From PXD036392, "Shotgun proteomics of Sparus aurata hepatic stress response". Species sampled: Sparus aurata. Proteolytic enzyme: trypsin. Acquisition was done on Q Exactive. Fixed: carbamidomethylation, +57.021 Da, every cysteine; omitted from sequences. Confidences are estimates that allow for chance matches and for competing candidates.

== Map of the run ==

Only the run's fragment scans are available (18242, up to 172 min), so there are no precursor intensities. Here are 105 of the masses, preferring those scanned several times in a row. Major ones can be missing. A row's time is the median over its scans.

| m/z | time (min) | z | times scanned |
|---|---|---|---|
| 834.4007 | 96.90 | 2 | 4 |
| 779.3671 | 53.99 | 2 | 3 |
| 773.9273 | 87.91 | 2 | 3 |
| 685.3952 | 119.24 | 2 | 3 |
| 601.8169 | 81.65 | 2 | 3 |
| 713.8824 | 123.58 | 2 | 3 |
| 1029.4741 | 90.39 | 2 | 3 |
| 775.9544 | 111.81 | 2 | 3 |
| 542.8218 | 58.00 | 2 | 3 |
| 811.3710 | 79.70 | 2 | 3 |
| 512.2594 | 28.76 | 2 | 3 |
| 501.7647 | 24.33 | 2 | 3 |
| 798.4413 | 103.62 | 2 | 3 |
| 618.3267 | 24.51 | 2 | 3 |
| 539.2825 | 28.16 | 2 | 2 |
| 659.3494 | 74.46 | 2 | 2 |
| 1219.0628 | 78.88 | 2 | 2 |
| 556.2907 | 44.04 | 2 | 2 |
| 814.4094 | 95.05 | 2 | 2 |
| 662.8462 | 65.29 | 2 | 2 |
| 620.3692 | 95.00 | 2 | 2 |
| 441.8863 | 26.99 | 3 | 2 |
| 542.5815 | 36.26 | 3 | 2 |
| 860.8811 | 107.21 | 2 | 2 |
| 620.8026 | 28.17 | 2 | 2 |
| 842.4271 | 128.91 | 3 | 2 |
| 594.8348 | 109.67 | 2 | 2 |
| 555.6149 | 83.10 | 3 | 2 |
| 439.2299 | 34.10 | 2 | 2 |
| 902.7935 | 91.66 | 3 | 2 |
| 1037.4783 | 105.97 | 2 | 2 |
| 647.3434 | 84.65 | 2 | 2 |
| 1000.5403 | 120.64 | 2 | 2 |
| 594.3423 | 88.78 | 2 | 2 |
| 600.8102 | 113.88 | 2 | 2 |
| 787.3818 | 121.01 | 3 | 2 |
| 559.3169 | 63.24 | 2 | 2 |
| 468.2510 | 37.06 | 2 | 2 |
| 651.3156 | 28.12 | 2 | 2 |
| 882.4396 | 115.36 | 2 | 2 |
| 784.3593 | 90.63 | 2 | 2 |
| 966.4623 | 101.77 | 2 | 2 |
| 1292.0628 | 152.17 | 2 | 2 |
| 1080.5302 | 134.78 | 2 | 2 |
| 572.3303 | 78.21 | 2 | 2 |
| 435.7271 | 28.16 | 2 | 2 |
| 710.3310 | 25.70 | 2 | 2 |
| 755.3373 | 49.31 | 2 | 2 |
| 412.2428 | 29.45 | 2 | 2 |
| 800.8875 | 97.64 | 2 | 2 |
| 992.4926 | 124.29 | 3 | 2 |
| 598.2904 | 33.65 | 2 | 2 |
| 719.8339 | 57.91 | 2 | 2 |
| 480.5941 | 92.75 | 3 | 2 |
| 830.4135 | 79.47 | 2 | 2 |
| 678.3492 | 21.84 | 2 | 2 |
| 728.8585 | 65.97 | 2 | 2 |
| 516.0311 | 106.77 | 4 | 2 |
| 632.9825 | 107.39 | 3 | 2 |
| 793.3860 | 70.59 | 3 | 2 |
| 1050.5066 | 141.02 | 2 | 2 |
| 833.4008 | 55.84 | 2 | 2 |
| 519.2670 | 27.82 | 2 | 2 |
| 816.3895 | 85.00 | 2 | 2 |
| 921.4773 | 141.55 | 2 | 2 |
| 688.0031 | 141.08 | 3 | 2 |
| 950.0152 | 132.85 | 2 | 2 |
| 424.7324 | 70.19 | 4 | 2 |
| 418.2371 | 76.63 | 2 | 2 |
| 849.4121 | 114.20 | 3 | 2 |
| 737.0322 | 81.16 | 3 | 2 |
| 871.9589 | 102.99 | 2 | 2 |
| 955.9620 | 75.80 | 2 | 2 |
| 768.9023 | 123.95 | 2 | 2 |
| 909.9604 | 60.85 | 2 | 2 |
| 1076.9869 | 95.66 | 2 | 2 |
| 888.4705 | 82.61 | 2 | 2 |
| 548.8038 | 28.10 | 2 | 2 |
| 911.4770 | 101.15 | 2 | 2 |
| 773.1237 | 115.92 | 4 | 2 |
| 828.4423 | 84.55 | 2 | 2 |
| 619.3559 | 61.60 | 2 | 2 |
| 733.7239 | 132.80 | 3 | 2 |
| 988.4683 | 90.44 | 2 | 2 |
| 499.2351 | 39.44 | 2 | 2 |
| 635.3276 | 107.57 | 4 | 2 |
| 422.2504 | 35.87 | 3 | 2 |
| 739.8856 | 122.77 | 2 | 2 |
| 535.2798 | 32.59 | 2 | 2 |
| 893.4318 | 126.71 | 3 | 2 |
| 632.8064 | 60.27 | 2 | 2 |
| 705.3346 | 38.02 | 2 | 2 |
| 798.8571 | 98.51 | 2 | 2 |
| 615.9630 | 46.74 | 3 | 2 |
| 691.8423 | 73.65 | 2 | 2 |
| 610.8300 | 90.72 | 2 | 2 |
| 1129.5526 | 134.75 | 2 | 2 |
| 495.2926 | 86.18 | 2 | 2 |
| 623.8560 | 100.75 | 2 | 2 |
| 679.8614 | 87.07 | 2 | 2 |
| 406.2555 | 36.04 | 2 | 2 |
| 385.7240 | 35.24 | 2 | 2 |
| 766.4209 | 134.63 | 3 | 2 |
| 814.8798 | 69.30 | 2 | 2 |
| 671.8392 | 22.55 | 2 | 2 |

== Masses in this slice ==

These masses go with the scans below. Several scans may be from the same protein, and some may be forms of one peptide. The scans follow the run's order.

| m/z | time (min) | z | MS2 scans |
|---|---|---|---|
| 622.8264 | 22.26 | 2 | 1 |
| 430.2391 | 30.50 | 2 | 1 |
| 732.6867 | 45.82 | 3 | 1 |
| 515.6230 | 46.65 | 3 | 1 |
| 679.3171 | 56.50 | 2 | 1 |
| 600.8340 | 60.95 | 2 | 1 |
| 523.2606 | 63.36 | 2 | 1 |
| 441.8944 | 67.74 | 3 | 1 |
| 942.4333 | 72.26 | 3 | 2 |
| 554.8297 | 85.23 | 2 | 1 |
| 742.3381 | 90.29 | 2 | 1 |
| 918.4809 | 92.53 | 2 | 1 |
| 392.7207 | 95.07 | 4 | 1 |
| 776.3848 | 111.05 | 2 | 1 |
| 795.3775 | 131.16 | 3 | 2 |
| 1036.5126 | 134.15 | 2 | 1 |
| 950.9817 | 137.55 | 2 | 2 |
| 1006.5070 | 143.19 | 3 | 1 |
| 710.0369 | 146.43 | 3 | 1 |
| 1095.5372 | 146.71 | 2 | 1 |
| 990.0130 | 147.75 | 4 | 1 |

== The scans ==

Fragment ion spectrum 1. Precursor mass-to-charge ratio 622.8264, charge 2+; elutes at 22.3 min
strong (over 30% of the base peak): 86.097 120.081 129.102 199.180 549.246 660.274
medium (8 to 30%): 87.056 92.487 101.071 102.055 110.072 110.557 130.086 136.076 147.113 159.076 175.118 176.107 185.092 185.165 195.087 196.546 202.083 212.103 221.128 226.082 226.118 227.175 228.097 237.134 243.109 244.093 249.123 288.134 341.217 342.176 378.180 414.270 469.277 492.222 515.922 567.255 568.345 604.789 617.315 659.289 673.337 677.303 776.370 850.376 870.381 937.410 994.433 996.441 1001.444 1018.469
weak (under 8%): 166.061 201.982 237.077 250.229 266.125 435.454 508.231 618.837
Fragment ions: 147.11: y1 +K, 378.18: y3 +CA, 492.22: y4 +N, 549.25: y5 +G, 677.30: y6 +Q, 776.37: y7 +V, 1018.47: y9 +NQ, 227.18: b2 +LI, 341.22: b3 +N, 469.28: b4 +Q, 568.35: b5 +V, 129.10: y1-H2O, 130.09: y1-NH3, 660.27: y6-NH3, 1001.44: y9-NH3, 199.18: a2, 243.11: NQ internal, 342.18: NQV internal, 86.10: immonium L/I, 87.06: immonium N, 101.07: immonium Q
First choice: LINQVQGNCAK 99%

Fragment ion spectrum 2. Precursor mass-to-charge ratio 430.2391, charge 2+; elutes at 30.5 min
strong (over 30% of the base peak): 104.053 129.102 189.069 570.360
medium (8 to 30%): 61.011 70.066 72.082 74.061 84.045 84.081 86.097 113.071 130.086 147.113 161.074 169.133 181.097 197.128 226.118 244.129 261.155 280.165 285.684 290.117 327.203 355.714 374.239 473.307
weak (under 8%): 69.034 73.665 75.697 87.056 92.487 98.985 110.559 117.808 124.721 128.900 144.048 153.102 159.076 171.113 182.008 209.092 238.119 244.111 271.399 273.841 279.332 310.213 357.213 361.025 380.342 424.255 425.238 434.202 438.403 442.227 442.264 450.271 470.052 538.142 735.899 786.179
Fragment ions: 147.11: y1 +K, 261.16: y2 +N, 374.24: y3 +L, 473.31: y4 +V, 570.36: y5 +P, 285.68: y5++, 189.07: b2 +MG, 290.12: b3 +T, 129.10: y1-H2O, 130.09: y1-NH3, 244.13: y2-NH3, 357.21: y3-NH3, 327.20: y6-H2O++, 355.71: y7-H2O++, 161.07: a2, 159.08: GT internal, 169.13: PV-CO internal, 197.13: PV internal, 310.21: PVL internal, 424.26: PVLN internal, 70.07: immonium P, 72.08: immonium V, 74.06: immonium T, 84.08: immonium K-NH3, 86.10: immonium L/I, 87.06: immonium N, 104.05: immonium M
First choice: MGTPVLNK 99%

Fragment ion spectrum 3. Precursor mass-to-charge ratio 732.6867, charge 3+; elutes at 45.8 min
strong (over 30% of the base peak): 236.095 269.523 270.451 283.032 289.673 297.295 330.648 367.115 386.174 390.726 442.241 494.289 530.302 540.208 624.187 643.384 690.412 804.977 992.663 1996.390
Fragment ions: 530.30: y5, 643.38: y6 +I, 390.73: y7++ +H, 330.65: b5++, 442.24: y4-NH3
First choice: QMERDESVGESAPHIANIGR 60%

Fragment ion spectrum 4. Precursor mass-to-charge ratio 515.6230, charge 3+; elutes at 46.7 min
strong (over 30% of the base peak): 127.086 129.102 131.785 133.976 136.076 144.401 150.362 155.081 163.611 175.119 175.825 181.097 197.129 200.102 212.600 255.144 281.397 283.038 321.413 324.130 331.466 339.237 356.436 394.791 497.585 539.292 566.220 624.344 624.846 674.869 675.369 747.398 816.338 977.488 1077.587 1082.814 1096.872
Fragment ions: 175.12: y1 +R, 1077.59: y10, 539.29: y10++, 624.34: y12++ +AV, 674.87: y13++ +T, 197.13: b2 +VP, 255.14: y2-NH3, 200.10: GAA internal, 136.08: immonium Y, 624.85: y12++ isotope, 675.37: y13++ isotope
First choice: VPTAVGAAVTYSRPR 90%

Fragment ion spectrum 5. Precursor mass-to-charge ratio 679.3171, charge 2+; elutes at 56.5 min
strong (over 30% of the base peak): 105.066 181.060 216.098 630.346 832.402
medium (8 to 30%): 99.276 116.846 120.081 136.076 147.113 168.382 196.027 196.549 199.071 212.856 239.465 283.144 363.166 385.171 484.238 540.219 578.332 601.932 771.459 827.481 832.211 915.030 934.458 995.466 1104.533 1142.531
Fragment ions: -
First choice: no peptide assigned

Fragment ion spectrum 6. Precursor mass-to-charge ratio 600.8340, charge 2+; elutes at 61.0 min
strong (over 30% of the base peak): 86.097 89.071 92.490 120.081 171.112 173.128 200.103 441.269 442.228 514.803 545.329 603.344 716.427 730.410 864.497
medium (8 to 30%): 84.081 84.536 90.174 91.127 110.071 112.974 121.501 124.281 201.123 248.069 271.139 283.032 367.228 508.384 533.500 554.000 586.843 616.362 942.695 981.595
Fragment ions: 545.33: y5, 616.36: y6 +A, 730.41: y7 +N, 200.10: b2 +AQ, 271.14: b3 +A, 84.08: immonium K-NH3, 86.10: immonium L/I
First choice: AQASLNAGLDLK 90%

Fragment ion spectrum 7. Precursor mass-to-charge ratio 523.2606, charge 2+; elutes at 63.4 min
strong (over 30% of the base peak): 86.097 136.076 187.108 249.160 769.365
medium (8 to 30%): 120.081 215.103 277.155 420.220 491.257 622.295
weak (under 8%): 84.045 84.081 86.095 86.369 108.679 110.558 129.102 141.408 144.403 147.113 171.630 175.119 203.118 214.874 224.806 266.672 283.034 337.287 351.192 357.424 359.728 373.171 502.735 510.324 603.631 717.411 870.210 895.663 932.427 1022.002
Fragment ions: 175.12: y1 +R, 420.22: y4 +GTS, 491.26: y5 +A, 622.30: y6 +M, 769.37: y7 +F, 932.43: y8 +Y, 277.16: b2 +IY, 249.16: a2, 86.10: immonium L/I, 120.08: immonium F, 136.08: immonium Y
First choice: IYFMAGTSR 99%

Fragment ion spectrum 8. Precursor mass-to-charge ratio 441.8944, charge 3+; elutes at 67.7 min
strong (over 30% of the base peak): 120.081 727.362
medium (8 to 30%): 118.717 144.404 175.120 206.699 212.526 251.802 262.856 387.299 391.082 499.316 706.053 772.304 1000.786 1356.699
Fragment ions: 175.12: y1 +R, 727.36: b6
First choice: QYIHQGREHR 60%

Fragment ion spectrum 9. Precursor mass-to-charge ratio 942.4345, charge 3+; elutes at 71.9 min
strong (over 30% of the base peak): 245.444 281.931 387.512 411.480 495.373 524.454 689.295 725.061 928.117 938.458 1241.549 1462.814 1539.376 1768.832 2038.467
Fragment ions: 938.46: y8, 1241.55: b11
First choice: QQSLMTSHGRDCRMQADSLGDLYR 60%

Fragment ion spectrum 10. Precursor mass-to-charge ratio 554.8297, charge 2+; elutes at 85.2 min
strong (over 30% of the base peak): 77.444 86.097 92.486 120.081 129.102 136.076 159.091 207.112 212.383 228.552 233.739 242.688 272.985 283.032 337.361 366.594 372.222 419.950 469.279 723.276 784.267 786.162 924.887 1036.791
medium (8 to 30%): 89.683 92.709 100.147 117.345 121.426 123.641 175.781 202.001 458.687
Fragment ions: 372.22: y3 +PQK, 469.28: y4 +P, 129.10: y1-H2O, 86.10: immonium L/I, 159.09: immonium W
First choice: WQVLLPPQK 90%

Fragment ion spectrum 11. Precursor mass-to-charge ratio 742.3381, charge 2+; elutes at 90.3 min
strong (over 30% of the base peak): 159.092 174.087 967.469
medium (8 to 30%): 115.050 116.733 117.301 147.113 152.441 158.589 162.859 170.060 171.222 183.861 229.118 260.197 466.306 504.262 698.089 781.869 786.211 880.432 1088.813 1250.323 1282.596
Fragment ions: 147.11: y1 +K, 260.20: y2 +L, 504.26: y4 +ED, 880.43: y7 +NVY, 967.47: y8 +S, 1282.60: y10 +WE, 174.09: a2, 229.12: DL internal, 159.09: immonium W
First choice: NSWESNVYEDLK 99%

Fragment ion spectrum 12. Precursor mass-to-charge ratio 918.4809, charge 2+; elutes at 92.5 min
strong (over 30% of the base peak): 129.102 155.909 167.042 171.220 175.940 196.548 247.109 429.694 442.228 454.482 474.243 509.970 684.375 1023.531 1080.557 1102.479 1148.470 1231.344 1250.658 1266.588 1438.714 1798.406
Fragment ions: 474.24: y4, 684.38: y6 +PI, 1023.53: y10, 1080.56: y11 +G, 1250.66: y13 +GL, 1438.71: y15 +GM
First choice: GLGGIGMGLGPGGQPINANR 90%

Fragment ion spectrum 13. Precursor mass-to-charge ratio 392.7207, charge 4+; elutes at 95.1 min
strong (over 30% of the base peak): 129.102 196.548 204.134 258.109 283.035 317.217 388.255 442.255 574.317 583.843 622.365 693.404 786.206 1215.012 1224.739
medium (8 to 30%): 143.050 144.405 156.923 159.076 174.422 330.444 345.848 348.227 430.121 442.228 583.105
Fragment ions: 204.13: y2 +GK, 317.22: y3 +I, 388.26: y4 +A, 574.32: y6 +GE, 622.37: b6, 129.10: y1-H2O, 258.11: GEA internal
First choice: KHGSVIMAAVGEAIGK 90%

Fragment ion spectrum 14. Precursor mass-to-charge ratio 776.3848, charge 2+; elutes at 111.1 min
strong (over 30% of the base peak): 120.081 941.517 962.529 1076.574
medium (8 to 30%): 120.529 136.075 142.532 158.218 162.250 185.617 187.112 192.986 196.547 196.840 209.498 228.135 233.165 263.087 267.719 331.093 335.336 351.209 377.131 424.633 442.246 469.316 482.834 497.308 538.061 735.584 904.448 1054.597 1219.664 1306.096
Fragment ions: 962.53: y8, 1076.57: y9 +N, 263.09: b2 +MM, 377.13: b3 +N, 120.08: immonium F
First choice: MMNVNPTLVFETR 90%

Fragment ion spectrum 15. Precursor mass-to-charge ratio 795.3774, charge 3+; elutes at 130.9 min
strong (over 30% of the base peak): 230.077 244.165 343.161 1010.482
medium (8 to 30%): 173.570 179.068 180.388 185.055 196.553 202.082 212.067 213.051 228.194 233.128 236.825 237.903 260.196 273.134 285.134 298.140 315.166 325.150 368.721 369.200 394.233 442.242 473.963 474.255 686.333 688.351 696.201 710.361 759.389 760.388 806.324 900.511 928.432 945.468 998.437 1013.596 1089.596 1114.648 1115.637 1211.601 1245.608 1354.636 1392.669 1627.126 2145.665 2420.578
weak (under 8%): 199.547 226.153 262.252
Fragment ions: 244.17: y2 +PK, 474.26: y4 +ET, 688.35: y6 +DV, 759.39: y7 +A, 945.47: y8 +W, 1245.61: y11 +SNV, 1392.67: y12 +F, 928.43: y15++ +YYH, 230.08: b2 +DN, 343.16: b3 +I, 226.15: y2-H2O, 212.07: b2-H2O, 213.05: b2-NH3, 325.15: b3-H2O, 202.08: a2, 315.17: a3
First choice: DNIVSYYHFSNVWADVETPK 99%
Probable co-eluting peptide: VFTHPQWNPYTINNDIALIK [z=3] - 260.20: y2, 710.36: b6, 900.51: y8, 1010.48: b8, 1013.60: y9, 1114.65: y10

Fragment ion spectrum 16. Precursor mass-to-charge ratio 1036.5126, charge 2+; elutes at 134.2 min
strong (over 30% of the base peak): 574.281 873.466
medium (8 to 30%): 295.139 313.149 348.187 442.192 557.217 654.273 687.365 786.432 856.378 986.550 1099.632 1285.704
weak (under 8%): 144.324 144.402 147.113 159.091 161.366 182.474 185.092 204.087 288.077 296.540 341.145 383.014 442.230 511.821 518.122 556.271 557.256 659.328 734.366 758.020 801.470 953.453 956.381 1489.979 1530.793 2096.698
Fragment ions: 147.11: y1 +K, 348.19: y3 +NS, 574.28: y5 +PE, 687.37: y6 +L, 786.43: y7 +V, 873.47: y8 +S, 986.55: y9 +I, 1099.63: y10 +L, 1285.70: y11 +W, 556.27: y5-H2O, 557.26: y5-NH3, 654.27: b6-H2O, 185.09: PS internal, 295.14: PSQ-H2O internal, 313.15: PSQ internal, 341.15: PEN internal, 442.19: PSQE internal, 557.22: PSQED internal, 159.09: immonium W
First choice: ETPSQEDWLISVLPENSK 99%

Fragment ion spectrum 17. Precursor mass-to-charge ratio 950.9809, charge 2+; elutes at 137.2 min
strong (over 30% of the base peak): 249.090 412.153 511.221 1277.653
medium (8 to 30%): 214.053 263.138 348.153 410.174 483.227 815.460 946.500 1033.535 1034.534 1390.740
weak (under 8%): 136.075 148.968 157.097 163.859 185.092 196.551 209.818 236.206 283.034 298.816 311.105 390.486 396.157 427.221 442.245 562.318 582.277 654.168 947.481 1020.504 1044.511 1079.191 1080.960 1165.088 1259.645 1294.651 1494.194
Fragment ions: 562.32: y6, 815.46: y9 +GPV, 946.50: y10 +M, 1033.54: y11 +S, 1277.65: y13 +PF, 1390.74: y14 +I, 249.09: b2 +TM[Oxidation], 412.15: b3 +Y, 511.22: b4 +V, 1259.65: y13-H2O, 185.09: b2-CH4SO, 348.15: b3-CH4SO, 483.23: a4, 157.10: VG internal, 263.14: YV internal, 311.11: M[Oxidation]Y internal, 410.17: M[Oxidation]YV internal, 136.08: immonium Y, 1034.53: y11 isotope
First choice: TM[Oxidation]YVIPFSMGPVGSALSK 90%

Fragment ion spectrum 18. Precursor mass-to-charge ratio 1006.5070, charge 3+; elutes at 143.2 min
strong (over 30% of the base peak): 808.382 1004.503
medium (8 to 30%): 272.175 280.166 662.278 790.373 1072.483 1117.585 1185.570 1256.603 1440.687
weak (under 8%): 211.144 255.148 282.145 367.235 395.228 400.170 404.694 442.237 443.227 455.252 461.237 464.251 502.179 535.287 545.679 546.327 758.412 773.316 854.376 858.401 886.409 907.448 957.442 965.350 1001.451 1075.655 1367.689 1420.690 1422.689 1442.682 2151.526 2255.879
Fragment ions: 808.38: y8, 404.69: y8++, 907.45: y9 +V, 1004.50: y10 +P, 1117.59: y11 +I, 1367.69: y13 +SY, 854.38: b8, 1001.45: b9 +F, 1072.48: b10 +A, 1185.57: b11 +I, 1256.60: b12 +A, 1440.69: b14 +PS, 790.37: y8-H2O, 1422.69: b14-H2O, 272.18: a2, 211.14: PL internal, 282.15: PSP internal, 395.23: PSPL internal, 461.24: PLSY internal
First choice: WITSGDGHFAIAPSPLSYIPVPGSGFTDK 90%

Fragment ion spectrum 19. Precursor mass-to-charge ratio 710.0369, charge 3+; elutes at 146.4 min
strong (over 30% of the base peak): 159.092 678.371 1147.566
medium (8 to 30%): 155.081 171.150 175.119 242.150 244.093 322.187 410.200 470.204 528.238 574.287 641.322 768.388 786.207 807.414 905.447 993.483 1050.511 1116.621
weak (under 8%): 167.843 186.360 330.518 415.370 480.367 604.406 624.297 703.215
Fragment ions: 175.12: y1 +R, 322.19: y2 +F, 678.37: y5 +WAV, 807.41: y6 +E, 993.48: y7 +W, 1050.51: y8 +G, 1147.57: y9 +P, 574.29: y9++, 528.24: b5, 641.32: b6 +I, 624.30: b6-NH3, 155.08: PG internal, 242.15: LQ internal, 244.09: DQ internal, 470.20: PGWE internal, 159.09: immonium W
First choice: VDQQGILQVPGWEWAVFR 99%

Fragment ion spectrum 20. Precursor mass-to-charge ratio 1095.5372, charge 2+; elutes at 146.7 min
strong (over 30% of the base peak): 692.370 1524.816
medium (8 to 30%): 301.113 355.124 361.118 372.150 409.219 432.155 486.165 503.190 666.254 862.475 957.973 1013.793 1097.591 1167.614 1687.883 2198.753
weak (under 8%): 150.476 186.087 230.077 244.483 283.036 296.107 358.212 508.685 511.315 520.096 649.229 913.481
Fragment ions: 409.22: y3 +SFR, 692.37: y6 +PSV, 862.48: y8 +GI, 1167.61: y11 +AFS, 1524.82: y14 +PFL, 1687.88: y15 +Y, 361.12: b3 +MDN, 432.16: b4 +A, 503.19: b5 +A, 666.25: b6 +Y, 486.17: b5-NH3, 649.23: b6-NH3, 186.09: NA internal, 230.08: DN internal, 301.11: DNA internal, 358.21: PFL internal, 372.15: DNAA internal
First choice: MDNAAYPFLAFSGIPSVSFR 90%

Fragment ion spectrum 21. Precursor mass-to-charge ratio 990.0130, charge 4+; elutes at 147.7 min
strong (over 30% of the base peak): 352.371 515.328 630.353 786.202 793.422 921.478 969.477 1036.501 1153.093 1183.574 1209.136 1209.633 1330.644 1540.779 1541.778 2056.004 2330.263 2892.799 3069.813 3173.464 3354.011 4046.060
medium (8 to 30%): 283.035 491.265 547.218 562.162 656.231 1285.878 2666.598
Fragment ions: 515.33: y4, 630.35: y5 +D, 793.42: y6 +Y, 921.48: y7 +Q, 1036.50: y8 +D, 1183.57: y9 +F, 1330.64: y10 +F, 1540.78: y12 +PL, 969.48: b19++, 1209.14: b24++, 1209.63: b24++ isotope, 1541.78: y12 isotope
First choice: VFVAHGGTN[Deamidated]GVQEAIYHGVPVLGIPLFFDQYDNLLR 85% / VFVAHGGTNGVQ[Deamidated]EAIYHGVPVLGIPLFFDQYDNLLR 5%

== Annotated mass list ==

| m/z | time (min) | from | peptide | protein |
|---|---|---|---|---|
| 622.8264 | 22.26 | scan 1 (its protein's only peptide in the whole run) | LINQVQGNCAK | Zgc:153993 (A0A671TF28) (rests on one peptide) |
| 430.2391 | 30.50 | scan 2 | MGTPVLNK | phosphoenolpyruvate carboxykinase (GTP) (A0A671VLK4) |
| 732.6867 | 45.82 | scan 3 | QMERDESVGESAPHIANIGR (uncertain) | CAPZB, if the peptide is right |
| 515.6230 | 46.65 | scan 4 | VPTAVGAAVTYSRPR | ATP5L |
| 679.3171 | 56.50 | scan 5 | unlabelled | - |
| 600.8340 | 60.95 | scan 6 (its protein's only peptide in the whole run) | AQASLNAGLDLK | MOB3A (rests on one peptide) |
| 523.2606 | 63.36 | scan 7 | IYFMAGTSR | HSP90B1 |
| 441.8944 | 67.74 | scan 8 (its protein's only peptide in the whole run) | QYIHQGREHR (uncertain) | Retrotransposon gag domain-containing protein (A0A671TQZ6), if the peptide is right (rests on one peptide) |
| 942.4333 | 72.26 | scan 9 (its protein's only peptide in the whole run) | QQSLMTSHGRDCRMQADSLGDLYR (uncertain) | CNKSR2, if the peptide is right (rests on one peptide) |
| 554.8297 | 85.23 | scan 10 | WQVLLPPQK | Allantoate amidinohydrolase (S4W3N7) |
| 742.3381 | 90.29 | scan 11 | NSWESNVYEDLK | Transferrin receptor protein 1 (A0A671UQF5) |
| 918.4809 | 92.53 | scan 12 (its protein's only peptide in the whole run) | GLGGIGMGLGPGGQPINANR | MYEF2 (rests on one peptide) |
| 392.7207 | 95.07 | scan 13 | KHGSVIMAAVGEAIGK | Alpha-2 globin (Q19LH2) |
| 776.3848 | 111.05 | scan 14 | MMNVNPTLVFETR | PBLD |
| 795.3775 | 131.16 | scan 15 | DNIVSYYHFSNVWADVETPK | Sulfotransferase (A0A671Z0V8) |
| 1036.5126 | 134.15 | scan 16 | ETPSQEDWLISVLPENSK | XPNPEP1 |
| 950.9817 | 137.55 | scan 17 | TM[Oxidation]YVIPFSMGPVGSALSK | phosphoenolpyruvate carboxykinase (GTP) (A0A671VLK4) |
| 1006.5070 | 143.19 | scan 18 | WITSGDGHFAIAPSPLSYIPVPGSGFTDK | UDP glucuronosyltransferase 5 family, polypeptide D1 (A0A671WMS2) |
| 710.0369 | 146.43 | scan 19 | VDQQGILQVPGWEWAVFR | Allantoate amidinohydrolase (S4W3N7) |
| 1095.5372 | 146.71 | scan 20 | MDNAAYPFLAFSGIPSVSFR | Transferrin receptor protein 1 (A0A671UQF5) |
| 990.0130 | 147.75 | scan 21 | VFVAHGGTN[Deamidated]GVQEAIYHGVPVLGIPLFFDQYDNLLR | UDP glucuronosyltransferase 5 family, polypeptide D1 (A0A671WMS2) |

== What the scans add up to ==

- Scans 2 and 17: 2 peptides of phosphoenolpyruvate carboxykinase (GTP) (LOC115570473, A0A671VLK4). These scans cover residues 150-167 and 188-195 of its 627 residues.
- Scans 10 and 19: 2 peptides of Allantoate amidinohydrolase (S4W3N7). These scans cover residues 265-282 and 332-340 of its 399 residues.
- Scans 11 and 20: 2 peptides of Transferrin receptor protein 1 (LOC115573414, A0A671UQF5). These scans cover residues 526-557 of its 771 residues.
- Scans 18 and 21: 2 peptides of UDP glucuronosyltransferase 5 family, polypeptide D1 (LOC115593622, A0A671WMS2). These scans cover residues 212-240 and 406-441 of its 564 residues.